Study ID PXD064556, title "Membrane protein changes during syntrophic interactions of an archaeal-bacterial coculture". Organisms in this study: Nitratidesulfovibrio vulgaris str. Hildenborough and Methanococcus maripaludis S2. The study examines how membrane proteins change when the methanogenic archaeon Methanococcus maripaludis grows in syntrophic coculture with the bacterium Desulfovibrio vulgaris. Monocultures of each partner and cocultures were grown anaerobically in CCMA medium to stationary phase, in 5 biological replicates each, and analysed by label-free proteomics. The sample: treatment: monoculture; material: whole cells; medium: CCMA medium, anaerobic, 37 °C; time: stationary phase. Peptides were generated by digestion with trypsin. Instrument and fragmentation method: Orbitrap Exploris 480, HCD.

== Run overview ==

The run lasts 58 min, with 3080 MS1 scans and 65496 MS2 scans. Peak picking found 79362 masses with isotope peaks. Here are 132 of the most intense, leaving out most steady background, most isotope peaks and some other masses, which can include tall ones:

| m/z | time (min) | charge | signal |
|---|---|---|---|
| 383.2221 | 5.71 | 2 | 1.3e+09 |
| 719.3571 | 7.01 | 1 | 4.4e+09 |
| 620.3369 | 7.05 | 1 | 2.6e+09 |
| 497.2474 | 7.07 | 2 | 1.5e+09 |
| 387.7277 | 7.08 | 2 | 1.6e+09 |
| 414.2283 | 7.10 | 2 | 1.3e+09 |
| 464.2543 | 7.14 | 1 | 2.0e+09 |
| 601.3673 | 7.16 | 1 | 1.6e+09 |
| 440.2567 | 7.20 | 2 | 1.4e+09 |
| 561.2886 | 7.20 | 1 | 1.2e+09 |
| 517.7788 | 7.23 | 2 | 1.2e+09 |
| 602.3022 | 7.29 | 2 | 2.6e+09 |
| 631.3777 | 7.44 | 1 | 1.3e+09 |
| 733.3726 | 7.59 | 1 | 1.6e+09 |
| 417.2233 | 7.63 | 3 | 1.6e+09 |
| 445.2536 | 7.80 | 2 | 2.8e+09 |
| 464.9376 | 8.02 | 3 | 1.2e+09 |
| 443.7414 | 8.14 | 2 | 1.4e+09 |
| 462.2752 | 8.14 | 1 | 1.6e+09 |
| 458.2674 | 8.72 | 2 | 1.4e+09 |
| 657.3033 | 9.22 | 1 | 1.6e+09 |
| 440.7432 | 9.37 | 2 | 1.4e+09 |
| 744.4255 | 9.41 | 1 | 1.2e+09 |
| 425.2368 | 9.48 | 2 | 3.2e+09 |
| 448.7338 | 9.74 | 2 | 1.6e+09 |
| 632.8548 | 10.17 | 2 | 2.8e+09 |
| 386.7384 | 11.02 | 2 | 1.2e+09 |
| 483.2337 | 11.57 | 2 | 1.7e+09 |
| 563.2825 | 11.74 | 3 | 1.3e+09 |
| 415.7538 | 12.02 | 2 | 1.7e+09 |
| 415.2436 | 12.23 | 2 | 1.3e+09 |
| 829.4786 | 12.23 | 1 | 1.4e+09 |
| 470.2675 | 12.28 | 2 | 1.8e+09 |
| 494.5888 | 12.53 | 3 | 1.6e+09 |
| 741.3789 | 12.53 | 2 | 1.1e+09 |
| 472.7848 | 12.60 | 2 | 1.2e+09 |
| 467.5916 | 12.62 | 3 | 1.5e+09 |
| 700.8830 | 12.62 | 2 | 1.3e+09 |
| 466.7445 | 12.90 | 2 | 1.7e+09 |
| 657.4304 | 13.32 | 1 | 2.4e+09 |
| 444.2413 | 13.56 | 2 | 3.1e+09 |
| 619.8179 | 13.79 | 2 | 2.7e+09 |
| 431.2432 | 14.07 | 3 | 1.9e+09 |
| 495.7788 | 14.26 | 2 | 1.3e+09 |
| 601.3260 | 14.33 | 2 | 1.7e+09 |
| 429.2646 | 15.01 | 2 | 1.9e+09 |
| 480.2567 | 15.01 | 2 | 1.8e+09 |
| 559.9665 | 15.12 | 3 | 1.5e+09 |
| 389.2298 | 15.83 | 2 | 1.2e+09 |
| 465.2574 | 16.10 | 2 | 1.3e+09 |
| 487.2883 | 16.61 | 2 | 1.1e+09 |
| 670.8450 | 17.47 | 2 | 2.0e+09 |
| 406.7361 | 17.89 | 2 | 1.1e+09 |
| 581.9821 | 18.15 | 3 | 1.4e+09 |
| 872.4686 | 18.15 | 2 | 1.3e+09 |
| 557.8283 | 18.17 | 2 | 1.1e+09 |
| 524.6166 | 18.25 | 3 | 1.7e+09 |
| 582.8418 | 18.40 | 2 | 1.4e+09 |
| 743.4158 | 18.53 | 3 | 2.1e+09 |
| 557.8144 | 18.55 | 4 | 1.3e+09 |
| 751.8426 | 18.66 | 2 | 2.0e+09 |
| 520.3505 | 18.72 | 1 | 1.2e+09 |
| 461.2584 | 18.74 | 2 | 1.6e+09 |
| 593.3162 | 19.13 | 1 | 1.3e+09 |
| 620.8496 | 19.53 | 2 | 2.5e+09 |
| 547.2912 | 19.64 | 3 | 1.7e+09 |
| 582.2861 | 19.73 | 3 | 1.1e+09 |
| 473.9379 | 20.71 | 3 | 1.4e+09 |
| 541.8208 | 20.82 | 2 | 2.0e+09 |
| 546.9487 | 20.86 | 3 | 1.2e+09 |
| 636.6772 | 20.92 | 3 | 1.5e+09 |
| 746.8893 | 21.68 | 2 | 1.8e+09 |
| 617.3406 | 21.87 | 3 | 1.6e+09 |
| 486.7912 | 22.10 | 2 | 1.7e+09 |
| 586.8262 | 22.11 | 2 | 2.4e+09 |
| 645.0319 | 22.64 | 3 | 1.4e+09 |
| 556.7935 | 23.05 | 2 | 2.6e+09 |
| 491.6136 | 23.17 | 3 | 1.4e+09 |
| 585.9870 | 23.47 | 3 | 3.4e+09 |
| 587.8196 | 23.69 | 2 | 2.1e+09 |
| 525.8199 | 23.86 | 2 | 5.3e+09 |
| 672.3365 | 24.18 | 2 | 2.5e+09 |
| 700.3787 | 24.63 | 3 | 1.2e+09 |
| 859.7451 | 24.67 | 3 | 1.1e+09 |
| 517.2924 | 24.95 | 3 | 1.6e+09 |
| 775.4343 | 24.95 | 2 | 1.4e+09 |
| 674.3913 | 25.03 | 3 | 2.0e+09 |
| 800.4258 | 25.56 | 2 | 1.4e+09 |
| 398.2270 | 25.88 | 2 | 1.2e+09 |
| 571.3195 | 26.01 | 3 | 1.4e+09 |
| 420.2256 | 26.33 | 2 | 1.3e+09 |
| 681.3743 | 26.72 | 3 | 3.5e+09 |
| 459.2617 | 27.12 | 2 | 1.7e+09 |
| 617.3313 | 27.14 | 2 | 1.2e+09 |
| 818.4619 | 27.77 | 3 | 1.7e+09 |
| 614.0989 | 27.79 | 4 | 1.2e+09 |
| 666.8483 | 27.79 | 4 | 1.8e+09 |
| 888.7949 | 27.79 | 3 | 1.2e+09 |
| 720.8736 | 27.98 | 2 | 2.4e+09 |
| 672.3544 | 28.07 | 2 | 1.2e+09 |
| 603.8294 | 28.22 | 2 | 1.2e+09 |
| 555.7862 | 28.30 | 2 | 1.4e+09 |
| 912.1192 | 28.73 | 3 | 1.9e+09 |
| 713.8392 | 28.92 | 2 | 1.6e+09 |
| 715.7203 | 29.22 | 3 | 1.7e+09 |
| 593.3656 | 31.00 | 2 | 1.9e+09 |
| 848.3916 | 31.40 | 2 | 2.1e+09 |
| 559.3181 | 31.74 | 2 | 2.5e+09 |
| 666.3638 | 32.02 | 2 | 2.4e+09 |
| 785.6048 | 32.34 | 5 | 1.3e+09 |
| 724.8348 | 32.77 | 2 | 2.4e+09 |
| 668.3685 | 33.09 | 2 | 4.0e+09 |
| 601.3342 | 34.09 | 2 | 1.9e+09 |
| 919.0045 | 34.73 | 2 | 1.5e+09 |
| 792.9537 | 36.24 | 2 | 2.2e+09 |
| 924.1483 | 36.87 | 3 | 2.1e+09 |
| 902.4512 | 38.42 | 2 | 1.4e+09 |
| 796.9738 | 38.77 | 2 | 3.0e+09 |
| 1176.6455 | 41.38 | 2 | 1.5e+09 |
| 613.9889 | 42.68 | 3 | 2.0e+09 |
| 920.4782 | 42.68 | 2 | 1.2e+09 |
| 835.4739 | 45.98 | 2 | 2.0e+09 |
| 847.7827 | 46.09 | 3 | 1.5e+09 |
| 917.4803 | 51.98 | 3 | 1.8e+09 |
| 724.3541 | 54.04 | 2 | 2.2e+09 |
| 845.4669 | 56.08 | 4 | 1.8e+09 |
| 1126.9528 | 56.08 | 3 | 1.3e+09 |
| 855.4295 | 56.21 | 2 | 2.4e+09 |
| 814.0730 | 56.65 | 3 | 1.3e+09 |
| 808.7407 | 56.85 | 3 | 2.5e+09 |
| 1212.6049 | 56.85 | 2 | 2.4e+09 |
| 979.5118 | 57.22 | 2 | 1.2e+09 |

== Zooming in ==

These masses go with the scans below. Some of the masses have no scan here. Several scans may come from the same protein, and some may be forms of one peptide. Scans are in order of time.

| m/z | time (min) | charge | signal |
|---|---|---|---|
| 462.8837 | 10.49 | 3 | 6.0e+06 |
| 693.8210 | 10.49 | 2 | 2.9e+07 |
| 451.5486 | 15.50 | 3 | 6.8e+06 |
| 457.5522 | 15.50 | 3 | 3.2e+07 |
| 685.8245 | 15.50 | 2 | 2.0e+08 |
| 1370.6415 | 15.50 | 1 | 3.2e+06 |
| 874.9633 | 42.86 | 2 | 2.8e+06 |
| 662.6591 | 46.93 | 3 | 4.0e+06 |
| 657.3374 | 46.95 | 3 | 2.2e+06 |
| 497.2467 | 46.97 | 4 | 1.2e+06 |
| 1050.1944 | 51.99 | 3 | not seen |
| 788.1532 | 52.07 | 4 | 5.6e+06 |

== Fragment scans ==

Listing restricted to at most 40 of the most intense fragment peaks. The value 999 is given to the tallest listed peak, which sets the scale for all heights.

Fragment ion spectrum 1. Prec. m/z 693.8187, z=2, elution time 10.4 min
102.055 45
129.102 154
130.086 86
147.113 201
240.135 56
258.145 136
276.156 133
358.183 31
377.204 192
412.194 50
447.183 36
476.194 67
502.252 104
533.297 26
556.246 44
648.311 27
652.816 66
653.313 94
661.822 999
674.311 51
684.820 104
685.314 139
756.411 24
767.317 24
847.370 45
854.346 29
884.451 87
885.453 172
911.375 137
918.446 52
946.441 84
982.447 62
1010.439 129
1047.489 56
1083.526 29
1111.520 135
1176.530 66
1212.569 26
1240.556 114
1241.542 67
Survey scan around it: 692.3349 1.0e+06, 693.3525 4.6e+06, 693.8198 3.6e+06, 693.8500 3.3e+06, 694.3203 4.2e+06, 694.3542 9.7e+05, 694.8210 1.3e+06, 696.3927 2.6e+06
What it could be:
1. RGM[+15.9949]DFGSSGVTEK [99%]
From: CDC48 cell division cycle protein family member (MMP0176, Q6M0U2)
Explained peaks: [(102.055, "E immonium"), (129.102, "y1-18"), (130.086, "y1-17"), (147.113, "y1"), (258.145, "y2-18"), (276.156, "y2"), (377.204, "y3"), (412.194, "b4-64"), (447.183, "b9-18^2+"), (476.194, "b4"), (533.297, "y5"), (556.246, "b11^2+"), (661.822, "parent-64^2+"), (684.820, "parent-18^2+"), (685.314, "parent-17^2+"), (767.317, "b7"), (847.370, "b9-64"), (854.346, "b8"), (911.375, "b9"), (946.441, "b10-64"), (982.447, "a10"), (1010.439, "b10"), (1047.489, "b11-64"), (1176.530, "b12-64")]

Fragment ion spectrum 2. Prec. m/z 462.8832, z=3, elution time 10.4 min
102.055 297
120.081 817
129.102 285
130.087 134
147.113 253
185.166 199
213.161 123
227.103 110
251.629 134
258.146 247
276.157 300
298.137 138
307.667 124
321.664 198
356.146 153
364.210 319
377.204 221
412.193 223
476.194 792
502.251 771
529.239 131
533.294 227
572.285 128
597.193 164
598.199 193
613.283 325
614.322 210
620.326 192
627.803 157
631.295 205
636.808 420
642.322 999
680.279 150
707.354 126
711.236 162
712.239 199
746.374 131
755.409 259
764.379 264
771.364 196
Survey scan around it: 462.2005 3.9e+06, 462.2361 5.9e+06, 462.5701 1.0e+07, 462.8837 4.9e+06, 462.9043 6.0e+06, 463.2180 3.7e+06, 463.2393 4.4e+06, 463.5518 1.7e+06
Same neutral mass as scan 1, at another charge and at about the same time. Shared peaks include scan 1's b4, y1, y2, y3 and y5.
What it could be:
1. RGM[+15.9949]DFGSSGVTEK [99%]
From: CDC48 cell division cycle protein family member (MMP0176, Q6M0U2)
Explained peaks: [(102.055, "E immonium"), (120.081, "F immonium"), (129.102, "y1-18"), (130.087, "y1-17"), (147.113, "y1"), (258.146, "y2-18"), (276.157, "y2"), (377.204, "y3"), (412.193, "b4-64"), (476.194, "b4"), (533.294, "y5"), (620.326, "y6"), (680.279, "b6"), (707.354, "y7"), (746.374, "y8-18"), (764.379, "y8")]
Looks chimeric with: IERNEIEPEEK, charge 3, m/z 462.57; its peaks: y4 502.251, y5 631.295, b5 642.322, b6 755.409

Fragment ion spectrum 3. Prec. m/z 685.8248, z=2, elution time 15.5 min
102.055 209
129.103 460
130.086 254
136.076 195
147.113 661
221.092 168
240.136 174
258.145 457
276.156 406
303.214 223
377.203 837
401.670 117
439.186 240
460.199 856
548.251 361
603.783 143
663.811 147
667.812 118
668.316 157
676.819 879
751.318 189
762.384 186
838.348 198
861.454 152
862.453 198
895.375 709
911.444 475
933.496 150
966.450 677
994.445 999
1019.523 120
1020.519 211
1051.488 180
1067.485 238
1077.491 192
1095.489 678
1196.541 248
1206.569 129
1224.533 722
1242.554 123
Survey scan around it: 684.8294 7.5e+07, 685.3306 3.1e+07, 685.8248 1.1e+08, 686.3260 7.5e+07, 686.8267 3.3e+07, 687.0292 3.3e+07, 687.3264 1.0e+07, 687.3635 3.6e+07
Relative to scan 1, the neutral mass is about 15.99 Da lighter. The peaks in common include that scan's y1, y2 and y3. Shifted by that mass: scan 1's b4 to 460.199, b7 to 751.318, b8 to 838.348, b9 to 895.375, b10 to 994.445.
What it could be:
1. RGMDFGSSGVTEK [99%]
From: CDC48 cell division cycle protein family member (MMP0176, Q6M0U2)
Explained peaks: [(102.055, "E immonium"), (129.103, "y1-18"), (130.086, "y1-17"), (147.113, "y1"), (258.145, "y2-18"), (276.156, "y2"), (377.203, "y3"), (439.186, "b9-18^2+"), (460.199, "b4"), (548.251, "b11^2+"), (676.819, "parent-18^2+"), (751.318, "b7"), (838.348, "b8"), (895.375, "b9"), (911.444, "y9"), (966.450, "a10"), (994.445, "b10"), (1077.491, "b11-18"), (1095.489, "b11"), (1196.541, "y12-18"), (1224.533, "b12")]

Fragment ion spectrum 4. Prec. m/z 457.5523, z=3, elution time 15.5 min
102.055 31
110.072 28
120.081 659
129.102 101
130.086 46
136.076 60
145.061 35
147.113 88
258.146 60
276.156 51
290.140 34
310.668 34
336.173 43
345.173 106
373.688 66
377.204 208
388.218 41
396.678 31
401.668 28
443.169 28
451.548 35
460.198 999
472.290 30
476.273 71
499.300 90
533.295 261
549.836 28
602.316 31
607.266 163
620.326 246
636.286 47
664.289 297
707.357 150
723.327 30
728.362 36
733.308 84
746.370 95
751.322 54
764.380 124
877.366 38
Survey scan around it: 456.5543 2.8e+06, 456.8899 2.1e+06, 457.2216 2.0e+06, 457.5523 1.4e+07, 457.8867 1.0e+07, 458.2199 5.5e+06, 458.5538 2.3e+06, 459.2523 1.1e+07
Same neutral mass as scan 3, at another charge and at about the same time. Recurring here: that scan's b4, b7, y1, y2 and y3.
What it could be:
1. RGMDFGSSGVTEK [99%]
From: CDC48 cell division cycle protein family member (MMP0176, Q6M0U2)
Explained peaks: [(102.055, "E immonium"), (120.081, "F immonium"), (129.102, "y1-18"), (130.086, "y1-17"), (145.061, "int. GS"), (147.113, "y1"), (258.146, "y2-18"), (276.156, "y2"), (310.668, "y6^2+"), (345.173, "b3"), (373.688, "y8-18^2+"), (377.204, "y3"), (443.169, "b4-17"), (451.548, "parent-18^3+"), (460.198, "b4"), (476.273, "y4"), (533.295, "y5"), (602.316, "y6-18"), (607.266, "b5"), (620.326, "y6"), (664.289, "b6"), (707.357, "y7"), (723.327, "a7"), (733.308, "b7-18"), (746.370, "y8-18"), (751.322, "b7"), (764.380, "y8"), (877.366, "b9-18")]

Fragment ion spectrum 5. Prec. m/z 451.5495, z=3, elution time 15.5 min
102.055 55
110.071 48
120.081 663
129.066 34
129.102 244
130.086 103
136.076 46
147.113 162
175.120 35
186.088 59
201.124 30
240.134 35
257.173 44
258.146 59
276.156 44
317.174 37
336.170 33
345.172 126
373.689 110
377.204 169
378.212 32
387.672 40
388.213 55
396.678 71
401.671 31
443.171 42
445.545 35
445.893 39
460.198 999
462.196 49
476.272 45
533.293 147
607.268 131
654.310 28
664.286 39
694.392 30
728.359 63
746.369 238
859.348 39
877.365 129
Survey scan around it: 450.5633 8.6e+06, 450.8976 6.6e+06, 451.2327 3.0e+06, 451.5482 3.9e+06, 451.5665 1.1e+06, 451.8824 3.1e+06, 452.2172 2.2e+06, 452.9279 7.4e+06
What it could be:
1. RGMDFGSS[-18.0106]GVTEK [45%]
2. RGMDFGS[-18.0106]SGVTEK [45%]
These differ only in where the modification sits.
From: CDC48 cell division cycle protein family member (MMP0176, Q6M0U2)
Explained peaks under the best match: [(102.055, "E immonium"), (120.081, "F immonium"), (129.102, "y1-18"), (130.086, "y1-17"), (147.113, "y1"), (201.124, "int. VT"), (258.146, "y2-18"), (276.156, "y2"), (317.174, "a3"), (336.170, "y7-18^2+"), (345.172, "b3"), (373.689, "y8^2+"), (377.204, "y3"), (401.671, "b8-18^2+"), (443.171, "b4-17"), (445.545, "parent-18^3+"), (460.198, "b4"), (476.272, "y4"), (533.293, "y5"), (607.268, "b5"), (664.286, "b6"), (728.359, "y8-18"), (746.369, "y8"), (859.348, "b9-18"), (877.365, "b9")]

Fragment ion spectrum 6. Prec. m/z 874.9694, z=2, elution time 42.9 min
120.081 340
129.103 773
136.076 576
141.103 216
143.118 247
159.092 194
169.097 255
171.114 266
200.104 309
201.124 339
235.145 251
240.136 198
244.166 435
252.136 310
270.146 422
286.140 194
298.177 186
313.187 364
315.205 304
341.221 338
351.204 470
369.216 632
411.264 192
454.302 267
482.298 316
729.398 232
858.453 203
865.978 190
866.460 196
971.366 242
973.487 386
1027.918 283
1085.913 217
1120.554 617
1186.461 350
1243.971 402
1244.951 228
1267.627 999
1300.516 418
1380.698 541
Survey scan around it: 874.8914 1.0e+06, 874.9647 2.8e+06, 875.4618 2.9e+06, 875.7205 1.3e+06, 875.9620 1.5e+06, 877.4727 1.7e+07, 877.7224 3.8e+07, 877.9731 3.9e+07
What it could be:
1. APTVIFFDEIDSVAPK [90%]
From: CDC48 cell division cycle protein family member (MMP0176, Q6M0U2)
Explained peaks: [(120.081, "F immonium"), (129.103, "y1-18"), (141.103, "a2"), (143.118, "int. VA-28"), (169.097, "b2"), (171.114, "int. VA"), (201.124, "int. TV"), (244.166, "y2"), (252.136, "b3-18"), (270.146, "b3"), (298.177, "y3-17"), (315.205, "y3"), (341.221, "a4"), (351.204, "b4-18"), (369.216, "b4"), (411.264, "int. PTVI"), (454.302, "a5"), (482.298, "b5"), (858.453, "y8"), (973.487, "y9"), (1120.554, "y10"), (1267.627, "y11"), (1380.698, "y12")]

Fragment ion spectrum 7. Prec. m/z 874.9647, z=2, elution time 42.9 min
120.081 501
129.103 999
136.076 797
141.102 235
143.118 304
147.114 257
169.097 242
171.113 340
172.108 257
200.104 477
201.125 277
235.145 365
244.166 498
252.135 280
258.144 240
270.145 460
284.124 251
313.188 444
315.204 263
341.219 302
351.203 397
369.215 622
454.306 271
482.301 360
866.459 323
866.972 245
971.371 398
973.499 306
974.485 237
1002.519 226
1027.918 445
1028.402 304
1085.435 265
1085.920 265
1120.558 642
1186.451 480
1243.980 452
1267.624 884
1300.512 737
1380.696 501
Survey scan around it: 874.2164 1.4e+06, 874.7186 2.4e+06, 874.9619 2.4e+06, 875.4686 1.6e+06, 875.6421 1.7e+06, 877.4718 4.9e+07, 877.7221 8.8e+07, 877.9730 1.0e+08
Same precursor as scan 6 and at about the same time. Recurring here: that scan's b4, b5, y2, y3, y9, y10, y11 and y12.
What it could be:
1. APTVIFFDEIDSVAPK [99%]
From: CDC48 cell division cycle protein family member (MMP0176, Q6M0U2)
Explained peaks: [(120.081, "F immonium"), (129.103, "y1-18"), (141.102, "a2"), (143.118, "int. VA-28"), (147.114, "y1"), (169.097, "b2"), (171.113, "int. VA"), (201.125, "int. TV"), (244.166, "y2"), (252.135, "b3-18"), (258.144, "int. SVA"), (270.145, "b3"), (315.204, "y3"), (341.219, "a4"), (351.203, "b4-18"), (369.215, "b4"), (454.306, "a5"), (482.301, "b5"), (866.459, "parent-17^2+"), (973.499, "y9"), (1120.558, "y10"), (1267.624, "y11"), (1380.696, "y12")]

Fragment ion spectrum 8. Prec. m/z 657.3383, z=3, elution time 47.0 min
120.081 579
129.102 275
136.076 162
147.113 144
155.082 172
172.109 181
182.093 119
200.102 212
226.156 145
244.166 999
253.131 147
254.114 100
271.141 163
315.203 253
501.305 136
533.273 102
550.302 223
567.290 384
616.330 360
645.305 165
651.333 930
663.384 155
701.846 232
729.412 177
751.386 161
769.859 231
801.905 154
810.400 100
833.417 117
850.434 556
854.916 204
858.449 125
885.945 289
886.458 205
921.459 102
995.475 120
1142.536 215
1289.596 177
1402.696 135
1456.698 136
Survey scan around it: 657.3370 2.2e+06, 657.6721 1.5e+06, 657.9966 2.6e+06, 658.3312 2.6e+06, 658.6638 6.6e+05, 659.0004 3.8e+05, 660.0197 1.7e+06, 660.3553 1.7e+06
Against scan 6, the neutral mass is about 221.07 Da heavier. Shared peaks include scan 6's y2, y3 and y8.
What it could be:
1. QAAPTVIFFDEIDSVAPK plus a sodium ion in place of a proton (+21.982 Da), site not determined [90%]
From: CDC48 cell division cycle protein family member (MMP0176, Q6M0U2)
Explained peaks: [(120.081, "F immonium"), (129.102, "y1-18"), (147.113, "y1"), (172.109, "a2"), (182.093, "b2-18"), (200.102, "b2"), (226.156, "y2-18"), (244.166, "y2"), (253.131, "b3-18"), (254.114, "b3-17"), (271.141, "b3"), (315.203, "y3"), (501.305, "y5"), (550.302, "b6-18"), (567.290, "y15^3+"), (616.330, "y6"), (645.305, "y11^2+"), (651.333, "parent-18^3+"), (663.384, "b7-18"), (701.846, "y12^2+"), (729.412, "y7"), (751.386, "y13^2+"), (801.905, "y14^2+"), (850.434, "y15^2+"), (858.449, "y8"), (885.945, "y16^2+"), (921.459, "y17^2+"), (995.475, "y9"), (1142.536, "y10"), (1289.596, "y11"), (1402.696, "y12")]

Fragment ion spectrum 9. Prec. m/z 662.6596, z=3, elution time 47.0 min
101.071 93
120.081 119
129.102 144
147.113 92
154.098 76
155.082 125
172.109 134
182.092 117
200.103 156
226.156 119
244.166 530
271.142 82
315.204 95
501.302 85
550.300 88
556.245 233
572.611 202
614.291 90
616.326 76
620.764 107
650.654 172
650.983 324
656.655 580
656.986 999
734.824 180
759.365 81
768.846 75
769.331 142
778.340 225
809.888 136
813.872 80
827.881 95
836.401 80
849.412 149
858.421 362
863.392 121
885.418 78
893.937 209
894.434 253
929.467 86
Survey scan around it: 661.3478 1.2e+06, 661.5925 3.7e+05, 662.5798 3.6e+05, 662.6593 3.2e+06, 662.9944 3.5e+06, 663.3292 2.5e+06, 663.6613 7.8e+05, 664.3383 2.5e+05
Relative to scan 8, the neutral mass is about 15.96 Da heavier. Shared peaks include scan 8's b2, b3, y1, y2, y3, y5 and y6. Shifted by that mass, divided by the ion's charge: that scan's y13^2+ to 759.365, y14^2+ to 809.888, y15^2+ to 858.421, y15^3+ to 572.611, y16^2+ to 893.937.
What it could be:
1. QAAPTVIFFDEIDSVAPK, carrying a potassium ion in place of a proton (+37.956 Da) at an undetermined site [90%]
From: CDC48 cell division cycle protein family member (MMP0176, Q6M0U2)
Explained peaks: [(101.071, "a1"), (120.081, "F immonium"), (129.102, "y1-18"), (147.113, "y1"), (172.109, "a2"), (182.092, "b2-18"), (200.103, "b2"), (226.156, "y2-18"), (244.166, "y2"), (271.142, "b3"), (315.204, "y3"), (501.302, "y5"), (550.300, "b6-18"), (572.611, "y15^3+"), (616.326, "y6"), (656.655, "parent-18^3+"), (656.986, "parent-17^3+"), (759.365, "y13^2+"), (809.888, "y14^2+"), (849.412, "y15-18^2+"), (858.421, "y15^2+"), (885.418, "y16-17^2+"), (893.937, "y16^2+"), (894.434, "y16^2+ 13C"), (929.467, "y17^2+")]

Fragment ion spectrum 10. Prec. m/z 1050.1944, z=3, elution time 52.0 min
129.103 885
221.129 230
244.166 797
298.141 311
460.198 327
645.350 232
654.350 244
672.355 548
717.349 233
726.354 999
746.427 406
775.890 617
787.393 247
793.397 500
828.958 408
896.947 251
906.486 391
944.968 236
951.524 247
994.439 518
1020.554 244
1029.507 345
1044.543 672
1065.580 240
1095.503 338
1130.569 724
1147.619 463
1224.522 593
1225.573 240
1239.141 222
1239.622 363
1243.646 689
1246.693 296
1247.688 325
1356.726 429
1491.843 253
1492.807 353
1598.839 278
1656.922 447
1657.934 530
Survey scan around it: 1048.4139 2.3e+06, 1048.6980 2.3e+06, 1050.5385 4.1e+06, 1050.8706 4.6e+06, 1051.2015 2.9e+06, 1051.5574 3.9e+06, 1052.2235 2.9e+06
Relative to scan 3, this peptide measures about 1777.93 Da heavier. Recurring here: that scan's b4, b10, b11 and b12.
What it could be:
1. RGMDFGSSGVTEKVVNQLLTELDGLEEPK [90%]
From: CDC48 cell division cycle protein family member (MMP0176, Q6M0U2)
Explained peaks: [(129.103, "y1-18"), (244.166, "y2"), (460.198, "b4"), (654.350, "y6-18"), (672.355, "y6"), (717.349, "b14-18^2+"), (726.354, "b14^2+"), (775.890, "b15^2+"), (787.393, "y7"), (896.947, "b17^2+"), (944.968, "b18-17^2+"), (994.439, "b10"), (1029.507, "y9"), (1044.543, "parent-17^3+"), (1095.503, "b11"), (1130.569, "y10"), (1147.619, "y21-17^2+"), (1224.522, "b12"), (1239.141, "b23^2+"), (1243.646, "y11"), (1356.726, "y12"), (1598.839, "y14")]

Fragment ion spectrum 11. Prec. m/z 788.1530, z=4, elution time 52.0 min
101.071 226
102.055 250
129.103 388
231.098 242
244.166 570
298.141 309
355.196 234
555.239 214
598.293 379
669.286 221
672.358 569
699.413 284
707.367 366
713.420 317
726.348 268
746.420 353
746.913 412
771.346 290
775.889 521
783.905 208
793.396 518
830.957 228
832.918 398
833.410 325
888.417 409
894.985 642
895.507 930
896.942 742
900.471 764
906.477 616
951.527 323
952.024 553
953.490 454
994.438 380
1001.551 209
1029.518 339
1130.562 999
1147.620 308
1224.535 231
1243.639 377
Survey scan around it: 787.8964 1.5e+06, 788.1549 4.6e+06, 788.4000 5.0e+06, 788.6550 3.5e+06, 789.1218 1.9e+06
What it could be:
1. RGMDFGSSGVTEKVVNQLLTELDGLEEPK picked at isotope +1 [90%]
From: CDC48 cell division cycle protein family member (MMP0176, Q6M0U2)
Explained peaks: [(101.071, "Q immonium"), (102.055, "E immonium"), (129.103, "y1-18"), (231.098, "int. TE"), (244.166, "y2"), (355.196, "y3-18"), (598.293, "b17^3+"), (672.358, "y6"), (707.367, "b20^3+"), (726.348, "b14^2+"), (775.889, "b15^2+"), (832.918, "b16^2+"), (888.417, "b17-17^2+"), (896.942, "b17^2+"), (900.471, "y8"), (953.490, "b18^2+"), (994.438, "b10"), (1029.518, "y9"), (1130.562, "y10"), (1147.620, "y21-17^2+"), (1224.535, "b12"), (1243.639, "y11")]

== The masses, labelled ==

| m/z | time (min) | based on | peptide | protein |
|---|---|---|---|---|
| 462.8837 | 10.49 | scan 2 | RGM[+15.9949]DFGSSGVTEK | CDC48 cell division cycle protein family member (Q6M0U2) |
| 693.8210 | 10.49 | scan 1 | RGM[+15.9949]DFGSSGVTEK | CDC48 cell division cycle protein family member (Q6M0U2) |
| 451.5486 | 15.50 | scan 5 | RGMDFGSS[-18.0106]GVTEK (site uncertain) | CDC48 cell division cycle protein family member (Q6M0U2) |
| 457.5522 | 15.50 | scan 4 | RGMDFGSSGVTEK | CDC48 cell division cycle protein family member (Q6M0U2) |
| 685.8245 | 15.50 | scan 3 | RGMDFGSSGVTEK | CDC48 cell division cycle protein family member (Q6M0U2) |
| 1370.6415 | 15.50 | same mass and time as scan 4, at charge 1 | RGMDFGSSGVTEK | CDC48 cell division cycle protein family member (Q6M0U2) |
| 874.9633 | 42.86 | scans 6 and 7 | APTVIFFDEIDSVAPK | CDC48 cell division cycle protein family member (Q6M0U2) |
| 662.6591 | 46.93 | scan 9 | QAAPTVIFFDEIDSVAPK plus a potassium ion in place of a proton (+37.956 Da), site not determined | CDC48 cell division cycle protein family member (Q6M0U2) |
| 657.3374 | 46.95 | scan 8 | QAAPTVIFFDEIDSVAPK, carrying a sodium ion in place of a proton (+21.982 Da) at an undetermined site | CDC48 cell division cycle protein family member (Q6M0U2) |
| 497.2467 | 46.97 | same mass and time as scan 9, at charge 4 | QAAPTVIFFDEIDSVAPK and a potassium ion in place of a proton (+37.956 Da), position not fixed by the fragments | CDC48 cell division cycle protein family member (Q6M0U2) |
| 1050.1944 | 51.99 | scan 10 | RGMDFGSSGVTEKVVNQLLTELDGLEEPK | CDC48 cell division cycle protein family member (Q6M0U2) |
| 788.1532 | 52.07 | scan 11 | RGMDFGSSGVTEKVVNQLLTELDGLEEPK picked at isotope +1 | CDC48 cell division cycle protein family member (Q6M0U2) |

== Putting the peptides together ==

- Scans 1, 2, 3, 4, 5, 6, 7, 8, 9, 10 and 11: 4 peptides of CDC48 cell division cycle protein family member (MMP0176, Q6M0U2). These scans cover residues 598-644 of its 788 residues.